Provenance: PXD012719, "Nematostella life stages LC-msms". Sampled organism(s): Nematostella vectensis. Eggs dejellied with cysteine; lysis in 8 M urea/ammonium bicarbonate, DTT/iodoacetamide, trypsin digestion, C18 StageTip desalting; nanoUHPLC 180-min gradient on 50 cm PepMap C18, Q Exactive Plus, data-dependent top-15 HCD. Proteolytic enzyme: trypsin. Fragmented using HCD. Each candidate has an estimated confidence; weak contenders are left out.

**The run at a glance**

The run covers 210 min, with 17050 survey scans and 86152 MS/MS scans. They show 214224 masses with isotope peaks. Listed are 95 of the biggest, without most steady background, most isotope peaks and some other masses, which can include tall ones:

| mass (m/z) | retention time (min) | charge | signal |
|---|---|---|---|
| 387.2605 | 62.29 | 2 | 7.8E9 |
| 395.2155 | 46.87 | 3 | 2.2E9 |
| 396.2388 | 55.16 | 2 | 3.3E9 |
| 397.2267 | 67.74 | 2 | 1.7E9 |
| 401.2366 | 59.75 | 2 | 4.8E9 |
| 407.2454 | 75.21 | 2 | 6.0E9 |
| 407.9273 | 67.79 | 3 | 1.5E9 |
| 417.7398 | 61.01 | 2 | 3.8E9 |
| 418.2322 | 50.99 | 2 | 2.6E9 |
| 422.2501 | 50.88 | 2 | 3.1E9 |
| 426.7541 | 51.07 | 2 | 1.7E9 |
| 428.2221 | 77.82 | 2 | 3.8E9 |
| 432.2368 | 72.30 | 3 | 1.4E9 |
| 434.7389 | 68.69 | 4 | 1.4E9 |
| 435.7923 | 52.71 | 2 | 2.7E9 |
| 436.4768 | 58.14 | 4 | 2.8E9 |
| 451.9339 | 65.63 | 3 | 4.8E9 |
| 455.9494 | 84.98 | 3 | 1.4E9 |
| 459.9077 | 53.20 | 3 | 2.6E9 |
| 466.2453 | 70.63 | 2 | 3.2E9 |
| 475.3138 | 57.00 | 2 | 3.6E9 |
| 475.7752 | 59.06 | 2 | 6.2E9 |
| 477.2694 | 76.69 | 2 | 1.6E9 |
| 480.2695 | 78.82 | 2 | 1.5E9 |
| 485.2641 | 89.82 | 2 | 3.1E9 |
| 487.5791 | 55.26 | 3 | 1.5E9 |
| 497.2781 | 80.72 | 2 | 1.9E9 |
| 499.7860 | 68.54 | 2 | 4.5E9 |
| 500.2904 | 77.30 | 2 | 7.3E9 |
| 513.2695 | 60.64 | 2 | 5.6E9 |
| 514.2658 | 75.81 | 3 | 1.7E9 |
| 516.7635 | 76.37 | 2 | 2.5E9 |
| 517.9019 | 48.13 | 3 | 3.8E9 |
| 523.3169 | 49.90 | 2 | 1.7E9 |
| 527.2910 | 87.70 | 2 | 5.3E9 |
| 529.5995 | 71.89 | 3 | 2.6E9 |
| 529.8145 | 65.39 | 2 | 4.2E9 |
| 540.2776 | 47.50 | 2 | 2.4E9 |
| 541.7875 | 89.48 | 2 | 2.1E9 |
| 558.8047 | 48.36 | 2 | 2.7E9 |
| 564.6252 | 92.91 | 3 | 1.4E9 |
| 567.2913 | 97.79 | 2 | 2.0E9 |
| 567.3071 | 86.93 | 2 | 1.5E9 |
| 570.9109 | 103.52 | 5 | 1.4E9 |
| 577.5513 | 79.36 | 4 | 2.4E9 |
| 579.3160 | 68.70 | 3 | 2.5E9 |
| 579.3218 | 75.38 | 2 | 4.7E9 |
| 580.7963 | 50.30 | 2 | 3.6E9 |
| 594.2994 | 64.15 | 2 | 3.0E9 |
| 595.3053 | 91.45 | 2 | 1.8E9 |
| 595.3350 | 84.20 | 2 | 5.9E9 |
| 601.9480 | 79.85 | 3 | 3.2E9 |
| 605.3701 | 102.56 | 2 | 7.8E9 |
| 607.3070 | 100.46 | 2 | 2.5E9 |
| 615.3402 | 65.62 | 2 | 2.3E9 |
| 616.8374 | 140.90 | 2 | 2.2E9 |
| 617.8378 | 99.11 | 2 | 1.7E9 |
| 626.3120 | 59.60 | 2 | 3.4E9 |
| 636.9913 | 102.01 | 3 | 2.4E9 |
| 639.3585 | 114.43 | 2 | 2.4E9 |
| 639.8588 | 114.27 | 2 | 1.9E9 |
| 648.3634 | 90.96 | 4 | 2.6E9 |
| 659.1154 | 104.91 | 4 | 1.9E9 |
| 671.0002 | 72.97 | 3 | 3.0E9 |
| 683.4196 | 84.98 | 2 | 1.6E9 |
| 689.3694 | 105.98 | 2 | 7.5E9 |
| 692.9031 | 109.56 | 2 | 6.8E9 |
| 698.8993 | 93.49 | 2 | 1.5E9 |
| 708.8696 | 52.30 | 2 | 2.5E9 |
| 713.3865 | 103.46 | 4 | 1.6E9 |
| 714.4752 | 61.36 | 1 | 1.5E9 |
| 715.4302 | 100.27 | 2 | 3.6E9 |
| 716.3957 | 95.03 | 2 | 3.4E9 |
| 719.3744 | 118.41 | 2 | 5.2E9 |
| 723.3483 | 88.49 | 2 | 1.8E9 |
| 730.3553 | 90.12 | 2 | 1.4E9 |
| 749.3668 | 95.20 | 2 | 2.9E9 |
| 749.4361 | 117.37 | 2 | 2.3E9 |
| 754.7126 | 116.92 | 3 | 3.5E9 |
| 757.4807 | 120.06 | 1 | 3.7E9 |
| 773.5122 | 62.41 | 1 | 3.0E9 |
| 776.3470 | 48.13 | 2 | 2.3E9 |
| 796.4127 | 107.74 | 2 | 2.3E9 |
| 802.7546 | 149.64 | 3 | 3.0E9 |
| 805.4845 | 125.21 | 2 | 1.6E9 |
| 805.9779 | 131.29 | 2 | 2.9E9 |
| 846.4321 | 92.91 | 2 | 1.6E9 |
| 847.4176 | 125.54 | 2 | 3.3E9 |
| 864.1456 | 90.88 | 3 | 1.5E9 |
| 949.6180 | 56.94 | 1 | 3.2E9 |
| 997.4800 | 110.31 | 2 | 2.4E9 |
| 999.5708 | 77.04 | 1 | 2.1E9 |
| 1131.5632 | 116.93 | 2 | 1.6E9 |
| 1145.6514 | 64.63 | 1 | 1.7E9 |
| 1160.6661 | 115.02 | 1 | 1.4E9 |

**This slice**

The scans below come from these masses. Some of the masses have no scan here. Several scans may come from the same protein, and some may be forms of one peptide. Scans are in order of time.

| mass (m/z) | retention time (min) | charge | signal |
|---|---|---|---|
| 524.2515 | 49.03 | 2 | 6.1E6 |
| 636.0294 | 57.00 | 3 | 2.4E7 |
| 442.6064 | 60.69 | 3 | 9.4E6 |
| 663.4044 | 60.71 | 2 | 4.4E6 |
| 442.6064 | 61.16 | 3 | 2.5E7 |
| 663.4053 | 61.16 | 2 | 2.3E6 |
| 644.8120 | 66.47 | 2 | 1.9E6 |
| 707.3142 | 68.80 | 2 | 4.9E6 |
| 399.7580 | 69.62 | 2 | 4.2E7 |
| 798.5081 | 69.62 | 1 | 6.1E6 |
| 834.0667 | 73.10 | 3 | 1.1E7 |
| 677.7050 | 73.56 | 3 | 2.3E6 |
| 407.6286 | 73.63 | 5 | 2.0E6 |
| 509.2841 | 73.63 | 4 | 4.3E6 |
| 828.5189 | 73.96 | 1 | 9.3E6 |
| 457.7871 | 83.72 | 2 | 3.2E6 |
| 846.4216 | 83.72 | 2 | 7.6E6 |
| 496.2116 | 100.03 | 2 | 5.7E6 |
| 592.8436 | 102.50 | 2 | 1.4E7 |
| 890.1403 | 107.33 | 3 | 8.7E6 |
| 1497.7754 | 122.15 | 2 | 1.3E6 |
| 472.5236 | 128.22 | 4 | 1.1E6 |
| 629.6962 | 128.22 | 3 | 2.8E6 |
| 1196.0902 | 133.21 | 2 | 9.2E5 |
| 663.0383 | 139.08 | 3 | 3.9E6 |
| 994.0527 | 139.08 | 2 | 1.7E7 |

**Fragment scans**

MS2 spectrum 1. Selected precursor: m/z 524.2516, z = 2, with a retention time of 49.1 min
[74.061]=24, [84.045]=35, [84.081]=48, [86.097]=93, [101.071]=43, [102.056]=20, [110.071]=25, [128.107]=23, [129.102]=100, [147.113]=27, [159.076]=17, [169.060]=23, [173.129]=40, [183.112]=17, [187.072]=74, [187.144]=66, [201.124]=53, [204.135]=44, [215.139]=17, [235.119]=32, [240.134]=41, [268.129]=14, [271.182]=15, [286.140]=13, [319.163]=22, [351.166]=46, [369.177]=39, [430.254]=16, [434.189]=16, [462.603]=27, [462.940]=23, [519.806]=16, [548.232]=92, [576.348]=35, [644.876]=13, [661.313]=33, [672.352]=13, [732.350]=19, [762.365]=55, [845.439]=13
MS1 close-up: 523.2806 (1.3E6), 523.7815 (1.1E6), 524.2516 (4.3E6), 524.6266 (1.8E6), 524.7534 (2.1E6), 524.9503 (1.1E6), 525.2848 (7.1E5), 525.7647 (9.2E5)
Peak assignments:
y1+ +K 147.113
y2+ +G 204.135
y3+ +D 319.163
y4+ +D 434.189
y5+ +N 548.232
y6+ +I 661.313
y7+ +T 762.365
b2+ +EG 187.072
b3+ +V 286.140
y1-H2O+ 129.102
b2-H2O+ 169.060
b3-H2O+ 268.129
b4-H2O+ 369.177
a1+ 102.056
a2+ 159.076
int. VT-CO 173.129
int. VT-H2O 183.112
int. TI-CO 187.144
int. VT 201.124
int. TI 215.139
T immonium 74.061
E-H2O immonium 84.045
K-NH3 immonium 84.081
L/I immonium 86.097
Possible sequences: {"EGVTINDDGK": "99%"}

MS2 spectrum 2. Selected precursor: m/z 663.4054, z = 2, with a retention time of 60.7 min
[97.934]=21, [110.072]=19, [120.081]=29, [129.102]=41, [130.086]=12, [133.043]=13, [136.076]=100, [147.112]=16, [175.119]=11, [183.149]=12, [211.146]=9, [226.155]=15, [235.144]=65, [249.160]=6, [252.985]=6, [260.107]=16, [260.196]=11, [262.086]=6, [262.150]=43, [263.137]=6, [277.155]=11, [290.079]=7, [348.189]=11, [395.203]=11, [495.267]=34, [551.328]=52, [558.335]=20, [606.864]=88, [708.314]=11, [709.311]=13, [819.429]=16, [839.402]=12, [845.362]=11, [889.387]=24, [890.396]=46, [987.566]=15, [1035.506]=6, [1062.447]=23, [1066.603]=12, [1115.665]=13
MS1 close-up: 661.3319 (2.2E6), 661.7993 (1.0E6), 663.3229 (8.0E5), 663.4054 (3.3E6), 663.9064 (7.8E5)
Peak assignments:
y1+ +K 147.112
y2+ +L 260.196
y8+ 987.566
y9+ +K 1115.665
y9++ 558.335
y10++ +P 606.864
b2+ +IP 211.146
b9+ 1066.603
y1-H2O+ 129.102
y1-NH3+ 130.086
a2+ 183.149
Possible sequences: {"IPKEELDKILK": "99%"}

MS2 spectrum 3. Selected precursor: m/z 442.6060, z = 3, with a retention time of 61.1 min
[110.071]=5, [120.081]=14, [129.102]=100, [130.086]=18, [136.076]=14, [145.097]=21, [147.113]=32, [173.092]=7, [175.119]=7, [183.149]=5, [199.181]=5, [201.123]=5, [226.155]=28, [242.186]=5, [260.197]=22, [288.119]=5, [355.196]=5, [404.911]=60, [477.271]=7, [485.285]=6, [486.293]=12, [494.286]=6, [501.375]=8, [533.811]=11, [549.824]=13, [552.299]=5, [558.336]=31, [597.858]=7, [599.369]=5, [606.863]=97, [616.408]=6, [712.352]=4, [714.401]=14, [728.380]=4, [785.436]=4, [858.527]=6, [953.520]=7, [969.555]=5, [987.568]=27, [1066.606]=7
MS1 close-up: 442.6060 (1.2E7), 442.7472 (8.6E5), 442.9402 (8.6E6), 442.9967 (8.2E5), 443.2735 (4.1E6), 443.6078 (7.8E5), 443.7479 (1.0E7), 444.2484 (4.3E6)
The same neutral mass as scan 2, at another charge and at about the same time. Shared peaks include that scan's b9+, y1+, y2+, y8+, y9++ and y10++.
Peak assignments:
y1+ +K 147.113
y2+ +L 260.197
y4+ +KI 501.375
y5+ +D 616.408
y7+ +EL 858.527
y8+ +E 987.568
y8++ 494.286
y9++ +K 558.336
y10++ +P 606.863
y10+++ 404.911
b8+ 953.520
b8++ 477.271
b9+ +I 1066.606
b9++ 533.811
y1-H2O+ 129.102
y1-NH3+ 130.086
y2-H2O+ 242.186
y8-H2O+ 969.555
y8-H2O++ 485.285
y9-NH3++ 549.824
y10-H2O++ 597.858
a2+ 183.149
int. PK 226.155
int. PKE 355.196
int. PKEELD 712.352
Possible sequences: {"IPKEELDKILK": "99%"}

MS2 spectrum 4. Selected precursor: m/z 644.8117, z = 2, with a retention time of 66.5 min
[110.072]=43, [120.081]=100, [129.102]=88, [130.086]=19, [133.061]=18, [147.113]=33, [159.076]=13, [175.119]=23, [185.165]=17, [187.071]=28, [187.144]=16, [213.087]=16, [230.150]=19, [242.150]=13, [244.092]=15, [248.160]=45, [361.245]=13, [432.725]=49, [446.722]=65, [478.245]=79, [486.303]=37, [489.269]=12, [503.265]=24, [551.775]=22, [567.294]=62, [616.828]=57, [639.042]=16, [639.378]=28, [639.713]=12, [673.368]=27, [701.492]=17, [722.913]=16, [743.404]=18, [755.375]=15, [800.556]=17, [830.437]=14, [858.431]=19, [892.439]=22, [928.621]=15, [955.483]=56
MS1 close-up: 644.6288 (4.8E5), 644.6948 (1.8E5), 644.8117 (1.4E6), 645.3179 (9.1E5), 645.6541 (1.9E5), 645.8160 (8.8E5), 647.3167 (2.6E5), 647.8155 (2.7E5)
Peak assignments:
y1+ +R 175.119
y4+ +PTI 486.303
y6+ +EQ 743.404
y7+ +D 858.431
y8+ +P 955.483
y8++ 478.245
y9++ +F 551.775
b2+ +GE 187.071
a2+ 159.076
F immonium 120.081
Possible sequences: {"GEFPDEQPTIR": "99%"}
Probable co-eluting peptide: DQQNRLHLQVIVKITK, 3+, precursor 645.05. Ions: y1+ 147.113, b2+ 244.092, y2+ 248.160, y3+ 361.245, y6+ 701.492, b6+ 755.375, y7+ 800.556, b7+ 892.439, y8+ 928.621

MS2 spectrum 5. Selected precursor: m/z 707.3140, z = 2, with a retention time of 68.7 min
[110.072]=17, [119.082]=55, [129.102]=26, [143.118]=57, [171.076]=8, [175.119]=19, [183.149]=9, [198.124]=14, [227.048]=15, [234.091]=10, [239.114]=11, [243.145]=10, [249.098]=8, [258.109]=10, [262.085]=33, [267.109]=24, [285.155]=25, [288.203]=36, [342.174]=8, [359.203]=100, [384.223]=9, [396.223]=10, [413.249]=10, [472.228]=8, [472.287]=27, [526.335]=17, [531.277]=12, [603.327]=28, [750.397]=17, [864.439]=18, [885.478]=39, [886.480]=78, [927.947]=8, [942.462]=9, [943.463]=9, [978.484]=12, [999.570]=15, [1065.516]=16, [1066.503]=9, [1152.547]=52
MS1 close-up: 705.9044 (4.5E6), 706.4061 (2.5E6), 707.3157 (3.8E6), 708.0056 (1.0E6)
Peak assignments:
y1+ +R 175.119
y3+ +PS 359.203
y4+ +L 472.287
y5+ +M 603.327
y6+ +F 750.397
y7+ +N 864.439
y8+ +N 978.484
y9+ +S 1065.516
y10+ +S 1152.547
b2+ +TC[Carbamidomethyl] 262.085
y3-NH3+ 342.174
a2+ 234.091
Possible sequences: {"TC[Carbamidomethyl]SSNNFMLPSR": "99%"}

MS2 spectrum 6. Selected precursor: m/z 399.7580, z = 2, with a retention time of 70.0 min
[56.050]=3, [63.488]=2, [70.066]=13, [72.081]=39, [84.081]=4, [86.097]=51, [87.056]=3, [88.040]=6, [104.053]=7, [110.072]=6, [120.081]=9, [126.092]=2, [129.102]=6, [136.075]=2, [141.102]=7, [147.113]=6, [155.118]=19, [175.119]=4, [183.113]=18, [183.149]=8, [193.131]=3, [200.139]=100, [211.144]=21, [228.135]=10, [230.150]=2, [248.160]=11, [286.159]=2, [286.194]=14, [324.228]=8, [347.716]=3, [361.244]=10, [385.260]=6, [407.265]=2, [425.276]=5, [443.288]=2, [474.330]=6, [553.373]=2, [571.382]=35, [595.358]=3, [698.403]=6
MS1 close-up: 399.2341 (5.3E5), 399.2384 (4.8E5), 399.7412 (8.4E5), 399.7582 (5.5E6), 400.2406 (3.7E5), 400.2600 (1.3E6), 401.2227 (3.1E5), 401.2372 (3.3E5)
Peak assignments:
y1+ +K 147.113
y2+ +T 248.160
y3+ +L 361.244
y4+ +L 474.330
y5+ +P 571.382
y5++ 286.194
b2+ +NI 228.135
y1-H2O+ 129.102
y2-H2O+ 230.150
y5-H2O+ 553.373
a1+ 87.056
a2+ 200.139
int. IP-CO 183.149
int. IP 211.144
int. IPL 324.228
int. PLLT 425.276
P immonium 70.066
K-NH3 immonium 84.081
L/I immonium 86.097
Possible sequences: {"NIPLLTK": "98%"}

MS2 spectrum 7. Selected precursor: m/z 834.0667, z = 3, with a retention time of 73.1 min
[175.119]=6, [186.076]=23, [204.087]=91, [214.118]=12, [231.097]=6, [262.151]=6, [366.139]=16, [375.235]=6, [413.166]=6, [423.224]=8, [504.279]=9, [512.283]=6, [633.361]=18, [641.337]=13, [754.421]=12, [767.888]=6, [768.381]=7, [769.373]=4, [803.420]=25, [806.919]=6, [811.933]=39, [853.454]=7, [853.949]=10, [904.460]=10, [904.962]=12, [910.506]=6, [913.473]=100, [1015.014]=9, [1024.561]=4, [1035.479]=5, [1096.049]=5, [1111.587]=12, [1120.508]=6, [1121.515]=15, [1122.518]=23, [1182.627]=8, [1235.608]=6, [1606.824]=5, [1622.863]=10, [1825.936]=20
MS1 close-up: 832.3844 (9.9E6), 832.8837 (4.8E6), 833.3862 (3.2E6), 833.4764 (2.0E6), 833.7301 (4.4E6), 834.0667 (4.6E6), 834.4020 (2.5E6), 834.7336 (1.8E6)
Peak assignments:
y1+ +R 175.119
y2+ +S 262.151
y3+ +L 375.235
y4+ +E 504.279
y5+ +H 641.337
y6+ +L 754.421
y8+ +GV 910.506
y9+ +N 1024.561
y10+ +S 1111.587
y11+ +A 1182.627
b2+ +VN 214.118
b5+ +LNA 512.283
ox HexNAc-H2O 186.076
ox HexNAc 204.087
ox HexHexNAc 366.139
Y0++ 811.933
Y1++ 913.473
Y2++ 1015.014
Y3++ 1096.049
Y0+ 1622.863
Y1+ 1825.936
Possible sequences: {"VNLN[Glycan:HexNAc2Hex2Fuc1]ASNGVLHELSR isolated at M+1": "90%"}

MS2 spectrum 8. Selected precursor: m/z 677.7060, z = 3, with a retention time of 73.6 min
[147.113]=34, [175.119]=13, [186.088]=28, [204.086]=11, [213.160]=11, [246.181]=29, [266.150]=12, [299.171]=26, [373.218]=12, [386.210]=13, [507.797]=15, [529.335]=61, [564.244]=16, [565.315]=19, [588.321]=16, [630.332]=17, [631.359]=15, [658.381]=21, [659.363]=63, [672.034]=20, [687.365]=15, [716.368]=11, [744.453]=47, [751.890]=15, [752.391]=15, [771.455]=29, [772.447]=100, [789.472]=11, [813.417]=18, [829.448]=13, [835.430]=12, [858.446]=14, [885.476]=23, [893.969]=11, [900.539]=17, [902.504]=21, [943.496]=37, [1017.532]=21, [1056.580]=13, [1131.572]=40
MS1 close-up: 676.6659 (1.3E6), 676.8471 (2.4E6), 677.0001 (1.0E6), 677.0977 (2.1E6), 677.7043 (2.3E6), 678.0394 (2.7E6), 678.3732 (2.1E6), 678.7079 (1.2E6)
Peak assignments:
y1+ +K 147.113
y2+ +V 246.181
y5+ +PSV 529.335
y6+ +E 658.381
y7+ +L 771.455
y8+ +M 902.504
y9+ +D 1017.532
y10+ +N 1131.572
y11++ +K 630.332
b6+ 588.321
b7+ +A 659.363
b8+ +I 772.447
b9+ +K 900.539
b10++ +N 507.797
b11++ +D 565.315
b13++ +ML 687.365
b14++ +E 751.890
y8-NH3+ 885.476
b16-NH3++ 835.430
a8+ 744.453
precursor-NH3+++ 672.034
b14++ 13C 752.391
Possible sequences: {"GRVFAGAIKNDMLEPSVVK": "99%"}

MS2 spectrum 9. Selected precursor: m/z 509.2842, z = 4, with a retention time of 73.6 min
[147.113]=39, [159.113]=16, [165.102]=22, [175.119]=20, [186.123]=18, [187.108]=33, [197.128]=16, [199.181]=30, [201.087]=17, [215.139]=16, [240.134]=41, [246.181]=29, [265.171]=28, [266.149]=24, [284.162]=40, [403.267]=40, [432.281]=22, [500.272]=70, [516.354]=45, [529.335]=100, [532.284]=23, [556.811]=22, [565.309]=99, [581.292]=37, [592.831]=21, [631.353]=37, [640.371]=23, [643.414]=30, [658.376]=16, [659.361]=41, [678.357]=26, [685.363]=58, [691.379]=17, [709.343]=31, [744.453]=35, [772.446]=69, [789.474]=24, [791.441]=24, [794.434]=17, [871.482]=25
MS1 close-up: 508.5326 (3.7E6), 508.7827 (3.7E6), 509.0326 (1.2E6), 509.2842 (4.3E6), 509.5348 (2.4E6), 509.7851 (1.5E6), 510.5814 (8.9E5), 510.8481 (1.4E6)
Peak assignments:
y1+ +K 147.113
y2+ +V 246.181
y4+ +SV 432.281
y5+ +P 529.335
y5++ 265.171
y6+ +E 658.376
b7+ 659.361
b8+ +I 772.446
b11++ +KND 565.309
y6-H2O+ 640.371
a8+ 744.453
int. SV-CO 159.113
int. SV 187.108
int. PSV-H2O 266.149
int. PSV 284.162
Possible sequences: {"GRVFAGAIKNDMLEPSVVK isolated at M+3": "90%"}

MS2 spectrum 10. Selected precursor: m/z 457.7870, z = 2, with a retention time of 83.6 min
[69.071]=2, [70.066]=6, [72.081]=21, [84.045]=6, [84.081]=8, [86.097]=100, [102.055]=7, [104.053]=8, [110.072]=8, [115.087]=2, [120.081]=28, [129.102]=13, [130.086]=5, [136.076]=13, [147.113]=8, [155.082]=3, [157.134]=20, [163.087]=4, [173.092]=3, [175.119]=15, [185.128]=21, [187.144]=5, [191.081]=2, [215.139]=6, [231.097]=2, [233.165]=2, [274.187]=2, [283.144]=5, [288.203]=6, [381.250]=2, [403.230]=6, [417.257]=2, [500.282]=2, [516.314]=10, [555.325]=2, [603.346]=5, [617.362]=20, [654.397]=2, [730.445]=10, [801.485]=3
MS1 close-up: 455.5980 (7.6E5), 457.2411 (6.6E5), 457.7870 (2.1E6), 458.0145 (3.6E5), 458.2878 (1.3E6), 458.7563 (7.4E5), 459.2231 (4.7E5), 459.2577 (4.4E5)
Peak assignments:
y1+ +R 175.119
y3+ +ID 403.230
y4+ +L 516.314
y5+ +T 617.362
y6+ +I 730.445
y7+ +A 801.485
b2+ +LA 185.128
b4-H2O+ 381.250
a2+ 157.134
int. IT-CO 187.144
int. IT 215.139
L/I immonium 86.097
Possible sequences: {"LAITLIDR": "80%", "IALTVEIR": "15%"}
More than one peptide fits the precursor and some of the fragments.

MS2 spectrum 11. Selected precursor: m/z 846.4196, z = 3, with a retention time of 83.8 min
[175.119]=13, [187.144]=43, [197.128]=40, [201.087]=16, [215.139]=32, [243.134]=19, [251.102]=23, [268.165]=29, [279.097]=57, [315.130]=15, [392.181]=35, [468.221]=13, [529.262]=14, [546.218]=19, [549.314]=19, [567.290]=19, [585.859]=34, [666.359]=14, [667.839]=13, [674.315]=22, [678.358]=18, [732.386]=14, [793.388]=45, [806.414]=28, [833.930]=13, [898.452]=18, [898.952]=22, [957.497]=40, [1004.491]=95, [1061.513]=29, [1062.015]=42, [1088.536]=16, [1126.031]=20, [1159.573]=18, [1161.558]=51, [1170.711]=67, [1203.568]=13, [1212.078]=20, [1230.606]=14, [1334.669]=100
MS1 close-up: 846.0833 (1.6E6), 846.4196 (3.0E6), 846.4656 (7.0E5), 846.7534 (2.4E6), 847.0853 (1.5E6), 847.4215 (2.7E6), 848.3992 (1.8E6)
Peak assignments:
y1+ +R 175.119
y4+ +LNF 549.314
y5+ +E 678.358
y6+ +Q 806.414
y12+ 1334.669
y12++ 667.839
y15++ +GFK 833.930
y16++ +E 898.452
y18++ +PD 1004.491
y19++ +N 1061.513
y20++ +E 1126.031
y21++ +A 1161.558
y22++ +T 1212.078
b2+ +IT 215.139
b5+ +AEN 529.262
y22-NH3++ 1203.568
b2-H2O+ 197.128
b3-H2O+ 268.165
a2+ 187.144
int. AE 201.087
int. EL 243.134
int. AEN 315.130
int. PDEGF 546.218
int. PDEGFK 674.315
y16++ 13C 898.952
y19++ 13C 1062.015
Possible sequences: {"ITAENPDEGFKPSSGTVQELNFR isolated at M+1": "99%"}

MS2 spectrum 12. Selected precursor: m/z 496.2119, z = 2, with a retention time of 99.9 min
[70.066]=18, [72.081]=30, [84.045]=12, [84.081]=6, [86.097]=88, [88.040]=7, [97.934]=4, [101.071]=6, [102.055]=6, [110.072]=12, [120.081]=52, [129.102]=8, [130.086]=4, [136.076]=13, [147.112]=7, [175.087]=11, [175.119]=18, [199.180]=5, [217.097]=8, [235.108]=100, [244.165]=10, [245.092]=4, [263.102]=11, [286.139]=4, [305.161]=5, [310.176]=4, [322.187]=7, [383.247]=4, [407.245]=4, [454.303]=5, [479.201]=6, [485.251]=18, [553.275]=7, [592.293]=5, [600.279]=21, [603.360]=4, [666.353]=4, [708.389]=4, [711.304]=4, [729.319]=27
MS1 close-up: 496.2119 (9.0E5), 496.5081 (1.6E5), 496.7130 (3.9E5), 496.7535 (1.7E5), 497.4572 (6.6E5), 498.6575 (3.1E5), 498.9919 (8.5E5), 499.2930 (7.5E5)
Peak assignments:
y1+ +R 175.119
y2+ +F 322.187
y3+ +Y 485.251
y4+ +D 600.279
y5+ +E 729.319
b2+ +DF 263.102
y2-NH3+ 305.161
y5-H2O+ 711.304
b2-H2O+ 245.092
a1+ 88.040
a2+ 235.108
E-H2O immonium 84.045
E immonium 102.055
F immonium 120.081
Y immonium 136.076
Possible sequences: {"DFEDYFR": "99%"}

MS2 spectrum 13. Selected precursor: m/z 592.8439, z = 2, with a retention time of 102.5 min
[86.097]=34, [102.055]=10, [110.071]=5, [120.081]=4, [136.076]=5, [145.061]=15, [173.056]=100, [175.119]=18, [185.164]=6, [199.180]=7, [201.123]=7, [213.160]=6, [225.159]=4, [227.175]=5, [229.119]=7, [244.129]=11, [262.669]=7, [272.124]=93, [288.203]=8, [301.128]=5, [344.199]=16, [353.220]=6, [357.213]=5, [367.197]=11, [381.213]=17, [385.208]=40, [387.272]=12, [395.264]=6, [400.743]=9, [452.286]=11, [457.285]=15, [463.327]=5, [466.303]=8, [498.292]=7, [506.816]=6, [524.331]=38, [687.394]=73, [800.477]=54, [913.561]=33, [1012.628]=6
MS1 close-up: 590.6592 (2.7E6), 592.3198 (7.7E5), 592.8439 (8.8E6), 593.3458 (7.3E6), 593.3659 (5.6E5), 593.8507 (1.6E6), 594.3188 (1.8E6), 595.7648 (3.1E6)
Peak assignments:
y1+ +R 175.119
y2+ +I 288.203
y3+ +V 387.272
y4+ +H 524.331
y4++ 262.669
y5+ +Y 687.394
y5++ 344.199
y6+ +L 800.477
y6++ 400.743
y7+ +L 913.561
y7++ 457.285
y8+ +V 1012.628
y8++ 506.816
b1+ +[Carbamyl]-E 173.056
b2+ +V 272.124
b3+ +L 385.208
b4+ +L 498.292
b3-H2O+ 367.197
a1+ 145.061
a2+ 244.129
a3+ 357.213
int. VL-CO 185.164
int. LL-CO 199.180
int. VL 213.160
int. LL 227.175
int. YH 301.128
L/I immonium 86.097
E immonium 102.055
H immonium 110.071
Y immonium 136.076
Possible sequences: {"[Carbamyl]-EVLLYHVIR": "90%"}

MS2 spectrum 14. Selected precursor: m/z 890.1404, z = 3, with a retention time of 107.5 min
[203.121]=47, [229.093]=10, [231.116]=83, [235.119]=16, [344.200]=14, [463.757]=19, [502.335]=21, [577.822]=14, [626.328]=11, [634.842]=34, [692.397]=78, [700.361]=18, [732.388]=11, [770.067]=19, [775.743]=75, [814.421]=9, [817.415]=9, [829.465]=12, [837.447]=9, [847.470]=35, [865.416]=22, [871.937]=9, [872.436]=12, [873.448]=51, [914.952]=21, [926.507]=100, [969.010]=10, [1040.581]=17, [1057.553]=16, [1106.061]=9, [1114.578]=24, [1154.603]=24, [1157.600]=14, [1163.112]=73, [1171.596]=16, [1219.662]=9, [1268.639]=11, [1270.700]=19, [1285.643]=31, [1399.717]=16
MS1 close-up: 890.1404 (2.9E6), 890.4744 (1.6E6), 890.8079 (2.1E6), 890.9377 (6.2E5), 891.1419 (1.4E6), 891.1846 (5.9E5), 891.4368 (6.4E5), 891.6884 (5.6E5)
Peak assignments:
y6+ 692.397
y7+ +H 829.465
y8+ +P 926.507
y8++ 463.757
y9+ +M 1057.553
y10+ +N 1171.596
y11+ +N 1285.643
y18++ 969.010
y21++ +PGH 1114.578
y22++ +P 1163.112
y22+++ 775.743
y23++ +L 1219.662
b2+ +VM 231.116
b3+ +L 344.200
b7+ 732.388
b12+ 1157.600
b13+ +L 1270.700
b22++ 1154.603
y21-NH3++ 1106.061
a2+ 203.121
int. NN 229.093
int. PH 235.119
Possible sequences: {"VMLPPGHGPITGLINNMPHPFSTLK": "99%"}

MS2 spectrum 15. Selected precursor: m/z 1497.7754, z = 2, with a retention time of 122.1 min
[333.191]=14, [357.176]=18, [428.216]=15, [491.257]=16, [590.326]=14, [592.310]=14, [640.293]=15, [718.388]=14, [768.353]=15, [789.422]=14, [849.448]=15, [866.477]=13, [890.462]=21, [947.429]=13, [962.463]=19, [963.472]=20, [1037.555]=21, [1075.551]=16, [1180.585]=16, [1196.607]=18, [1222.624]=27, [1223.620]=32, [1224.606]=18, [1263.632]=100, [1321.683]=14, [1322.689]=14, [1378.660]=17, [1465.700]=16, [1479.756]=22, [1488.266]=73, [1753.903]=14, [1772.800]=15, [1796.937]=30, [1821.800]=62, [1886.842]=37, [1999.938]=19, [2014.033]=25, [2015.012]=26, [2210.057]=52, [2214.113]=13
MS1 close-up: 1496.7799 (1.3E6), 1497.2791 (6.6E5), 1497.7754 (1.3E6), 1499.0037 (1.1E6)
Peak assignments:
y2+ +WK 333.191
y5+ +STA 592.310
y8+ +NQQ 962.463
y9+ +L 1075.551
y10+ +F 1222.624
y11+ +V 1321.683
b8+ 866.477
b11+ +LGC[Carbamidomethyl] 1196.607
b8-NH3+ 849.448
y8+ 13C 963.472
y10+ 13C 1223.620
y11+ 13C 1322.689
Possible sequences: {"QVTLLSHSLGC[Carbamidomethyl]PYTLVFLNQQSTAWK isolated at M+3": "90%"}

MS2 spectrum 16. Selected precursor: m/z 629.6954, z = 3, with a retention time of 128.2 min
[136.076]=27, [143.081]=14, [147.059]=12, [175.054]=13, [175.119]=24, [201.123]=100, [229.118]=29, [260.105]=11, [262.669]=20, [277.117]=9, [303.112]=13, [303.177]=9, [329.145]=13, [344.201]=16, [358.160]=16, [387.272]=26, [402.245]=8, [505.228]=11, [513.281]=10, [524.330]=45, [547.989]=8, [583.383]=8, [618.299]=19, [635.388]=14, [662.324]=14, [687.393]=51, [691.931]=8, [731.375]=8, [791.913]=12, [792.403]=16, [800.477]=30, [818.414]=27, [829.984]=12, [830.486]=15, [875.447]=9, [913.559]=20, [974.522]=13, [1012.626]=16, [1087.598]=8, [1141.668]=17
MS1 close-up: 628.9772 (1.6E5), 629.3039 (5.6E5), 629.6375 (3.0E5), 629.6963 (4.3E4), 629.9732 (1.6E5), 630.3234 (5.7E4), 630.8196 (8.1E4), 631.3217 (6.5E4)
Relative to scan 13, this peptide measures about 702.39 Da heavier. Shared peaks include that scan's y3+, y4+, y4++, y5+, y5++, y6+, y7+ and y8+. Shifted by that mass: that scan's b1+ to 875.447 (b7+ here), b2+ to 974.522 (b8+ here), b3+ to 1087.598 (b9+ here).
Peak assignments:
y1+ +R 175.119
y3+ +VI 387.272
y4+ +H 524.330
y4++ 262.669
y5+ +Y 687.393
y5++ 344.201
y6+ +L 800.477
y7+ +L 913.559
y8+ +V 1012.626
y9+ +E 1141.668
y10++ +K 635.388
y11++ +L 691.931
y13++ +EF 829.984
b2+ +DI 229.118
b3+ +E 358.160
b4+ +F 505.228
b7+ +LKE 875.447
b8+ +V 974.522
b9+ +L 1087.598
a2+ 201.123
int. EF 277.117
int. LYHV 513.281
Y immonium 136.076
y13++ 13C 830.486
Possible sequences: {"DIEFLKEVLLYHVIR": "99%"}

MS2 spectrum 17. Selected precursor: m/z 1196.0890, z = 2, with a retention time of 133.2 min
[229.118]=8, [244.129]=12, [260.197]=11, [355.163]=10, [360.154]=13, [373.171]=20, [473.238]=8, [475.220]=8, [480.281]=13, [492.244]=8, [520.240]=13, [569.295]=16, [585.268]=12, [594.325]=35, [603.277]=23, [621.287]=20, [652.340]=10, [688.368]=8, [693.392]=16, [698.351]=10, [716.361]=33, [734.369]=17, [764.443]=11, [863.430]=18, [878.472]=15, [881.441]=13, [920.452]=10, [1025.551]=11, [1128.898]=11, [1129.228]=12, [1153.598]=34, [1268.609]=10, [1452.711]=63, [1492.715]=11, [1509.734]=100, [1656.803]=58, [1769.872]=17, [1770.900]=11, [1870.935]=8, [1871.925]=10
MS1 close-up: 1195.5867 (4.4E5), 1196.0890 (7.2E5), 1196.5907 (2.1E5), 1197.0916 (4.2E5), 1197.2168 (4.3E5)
Peak assignments:
y2+ +IK 260.197
y4+ +GY 480.281
y5+ +N 594.325
y6+ +V 693.392
y8+ +NA 878.472
y11+ +GAF 1153.598
y14+ +PSD 1452.711
y15+ +G 1509.734
y16+ +F 1656.803
y17+ +L 1769.872
y18+ +T 1870.935
b3+ +SGV 244.129
b4+ +E 373.171
b5+ +F 520.240
b6+ +T 621.287
b7+ +L 734.369
b8+ +F 881.441
y15-NH3+ 1492.715
b4-H2O+ 355.163
b6-H2O+ 603.277
b7-H2O+ 716.361
b8-H2O+ 863.430
b9-H2O+ 920.452
a5+ 492.244
int. VE 229.118
y18+ 13C 1871.925
Possible sequences: {"SGVEFTLFGPSDGAFNAVNGYIK isolated at M+1": "99%"}

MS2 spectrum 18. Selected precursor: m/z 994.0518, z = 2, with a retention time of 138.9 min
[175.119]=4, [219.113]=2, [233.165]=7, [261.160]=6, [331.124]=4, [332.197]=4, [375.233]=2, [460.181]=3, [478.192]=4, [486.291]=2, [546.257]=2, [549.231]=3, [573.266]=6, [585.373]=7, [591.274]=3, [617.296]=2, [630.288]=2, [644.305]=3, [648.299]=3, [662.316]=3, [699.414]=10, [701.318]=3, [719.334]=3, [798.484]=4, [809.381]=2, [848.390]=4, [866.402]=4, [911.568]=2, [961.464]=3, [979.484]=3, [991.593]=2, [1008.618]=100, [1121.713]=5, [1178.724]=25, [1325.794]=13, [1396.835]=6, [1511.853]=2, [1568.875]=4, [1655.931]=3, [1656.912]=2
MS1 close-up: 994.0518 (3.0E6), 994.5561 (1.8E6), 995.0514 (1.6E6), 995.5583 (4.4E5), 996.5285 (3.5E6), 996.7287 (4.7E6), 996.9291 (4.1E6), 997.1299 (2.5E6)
Peak assignments:
y1+ +R 175.119
y3+ +TV 375.233
y5+ +PL 585.373
y6+ +N 699.414
y7+ +V 798.484
y8+ +L 911.568
y9+ +P 1008.618
y10+ +I 1121.713
y11+ +G 1178.724
y12+ +F 1325.794
y13+ +A 1396.835
y14+ +D 1511.853
y15+ +G 1568.875
y16+ +S 1655.931
b2+ +LF 261.160
b3+ +A 332.197
b6+ +SGD 591.274
b7+ +A 662.316
b8+ +F 809.381
b9+ +G 866.402
b10+ +I 979.484
y9-NH3+ 991.593
b6-H2O+ 573.266
b7-H2O+ 644.305
b9-H2O+ 848.390
b10-H2O+ 961.464
a2+ 233.165
int. FA 219.113
int. ASGD 331.124
Possible sequences: {"LFASGDAFGIPLVNPLTVR": "99%"}

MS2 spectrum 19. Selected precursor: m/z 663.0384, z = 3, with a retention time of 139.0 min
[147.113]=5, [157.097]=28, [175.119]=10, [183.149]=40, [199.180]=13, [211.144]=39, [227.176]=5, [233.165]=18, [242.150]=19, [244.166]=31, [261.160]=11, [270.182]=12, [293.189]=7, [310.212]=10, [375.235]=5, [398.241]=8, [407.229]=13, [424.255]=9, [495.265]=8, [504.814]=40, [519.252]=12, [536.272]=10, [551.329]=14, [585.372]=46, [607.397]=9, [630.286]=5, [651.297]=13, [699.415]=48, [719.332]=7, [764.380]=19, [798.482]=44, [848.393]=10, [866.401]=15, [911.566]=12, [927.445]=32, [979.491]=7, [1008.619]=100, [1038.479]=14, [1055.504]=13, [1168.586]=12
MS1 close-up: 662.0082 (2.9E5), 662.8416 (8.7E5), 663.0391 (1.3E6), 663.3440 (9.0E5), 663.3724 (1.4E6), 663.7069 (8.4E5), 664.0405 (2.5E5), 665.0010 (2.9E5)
The same neutral mass as scan 18, in a different charge state and at about the same time. Shared peaks include scan 18's b10+, y1+, y3+, y5+, y6+, y7+, y8+ and y9+.
Peak assignments:
y1+ +R 175.119
y3+ +TV 375.235
y5+ +PL 585.372
y5++ 293.189
y6+ +N 699.415
y7+ +V 798.482
y8+ +L 911.566
y9+ +P 1008.619
y9++ 504.814
b2+ +LF 261.160
b9+ 866.401
b10+ +I 979.491
b9-H2O+ 848.393
a2+ 233.165
int. IP-CO 183.149
int. IP 211.144
int. PLV 310.212
int. PLVN 424.255
Possible sequences: {"LFASGDAFGIPLVNPLTVR": "99%"}

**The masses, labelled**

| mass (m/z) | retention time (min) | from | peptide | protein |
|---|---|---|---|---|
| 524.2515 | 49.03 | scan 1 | EGVTINDDGK | FAS1 domain-containing protein (A7SGF7) |
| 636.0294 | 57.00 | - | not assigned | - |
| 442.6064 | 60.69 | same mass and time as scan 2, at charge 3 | IPKEELDKILK | FAS1 domain-containing protein (A7SGF7) |
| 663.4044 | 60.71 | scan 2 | IPKEELDKILK | FAS1 domain-containing protein (A7SGF7) |
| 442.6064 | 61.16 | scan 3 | IPKEELDKILK | FAS1 domain-containing protein (A7SGF7) |
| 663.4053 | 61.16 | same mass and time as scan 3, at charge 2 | IPKEELDKILK | FAS1 domain-containing protein (A7SGF7) |
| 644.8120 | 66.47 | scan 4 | GEFPDEQPTIR | Group XV phospholipase A2 (A7SQQ2) |
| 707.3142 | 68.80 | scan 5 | TC[Carbamidomethyl]SSNNFMLPSR | Group XV phospholipase A2 (A7SQQ2) |
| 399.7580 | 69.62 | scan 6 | NIPLLTK | FAS1 domain-containing protein (A7SGF7) |
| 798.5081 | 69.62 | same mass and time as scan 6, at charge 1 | NIPLLTK | FAS1 domain-containing protein (A7SGF7) |
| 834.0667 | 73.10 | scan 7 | VNLN[Glycan:HexNAc2Hex2Fuc1]ASNGVLHELSR isolated at M+1 | FAS1 domain-containing protein (A7SGF7) |
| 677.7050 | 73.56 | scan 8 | GRVFAGAIKNDMLEPSVVK | FAS1 domain-containing protein (A7SGF7) |
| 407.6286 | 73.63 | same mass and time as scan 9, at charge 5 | GRVFAGAIKNDMLEPSVVK isolated at M+3 | FAS1 domain-containing protein (A7SGF7) |
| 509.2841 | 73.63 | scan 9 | GRVFAGAIKNDMLEPSVVK isolated at M+3 | FAS1 domain-containing protein (A7SGF7) |
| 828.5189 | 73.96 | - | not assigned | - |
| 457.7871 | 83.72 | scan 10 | LAITLIDR (uncertain) | Acetyl-CoA carboxylase (A7RXZ3), if the peptide is right |
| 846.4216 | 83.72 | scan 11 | ITAENPDEGFKPSSGTVQELNFR isolated at M+1 | Acetyl-CoA carboxylase (A7RXZ3) |
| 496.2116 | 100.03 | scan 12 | DFEDYFR | Group XV phospholipase A2 (A7SQQ2) |
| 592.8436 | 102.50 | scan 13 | [Carbamyl]-EVLLYHVIR | FAS1 domain-containing protein (A7SGF7) |
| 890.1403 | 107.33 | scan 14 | VMLPPGHGPITGLINNMPHPFSTLK | FAS1 domain-containing protein (A7SGF7) |
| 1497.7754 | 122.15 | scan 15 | QVTLLSHSLGC[Carbamidomethyl]PYTLVFLNQQSTAWK isolated at M+3 | Group XV phospholipase A2 (A7SQQ2) |
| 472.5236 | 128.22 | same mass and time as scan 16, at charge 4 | DIEFLKEVLLYHVIR | FAS1 domain-containing protein (A7SGF7) |
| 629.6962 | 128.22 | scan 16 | DIEFLKEVLLYHVIR | FAS1 domain-containing protein (A7SGF7) |
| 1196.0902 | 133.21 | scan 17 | SGVEFTLFGPSDGAFNAVNGYIK isolated at M+1 | FAS1 domain-containing protein (A7SGF7) |
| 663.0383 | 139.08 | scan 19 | LFASGDAFGIPLVNPLTVR | Group XV phospholipase A2 (A7SQQ2) |
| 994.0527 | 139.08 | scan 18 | LFASGDAFGIPLVNPLTVR | Group XV phospholipase A2 (A7SQQ2) |

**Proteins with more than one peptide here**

- Scans 1, 2, 3, 6, 7, 8, 9, 13, 14, 16 and 17: 9 peptides of FAS1 domain-containing protein (NEMVEDRAFT_v1g170371, A7SGF7). These scans cover residues 2-24, 30-63, 89-128, 159-176 and 213-222 of its 249 residues.
- Scans 4, 5, 12, 15, 18 and 19: 5 peptides of Group XV phospholipase A2 (NEMVEDRAFT_v1g192479, A7SQQ2). These scans cover residues 186-211, 234-252, 257-268, 289-295 and 344-354 of its 410 residues.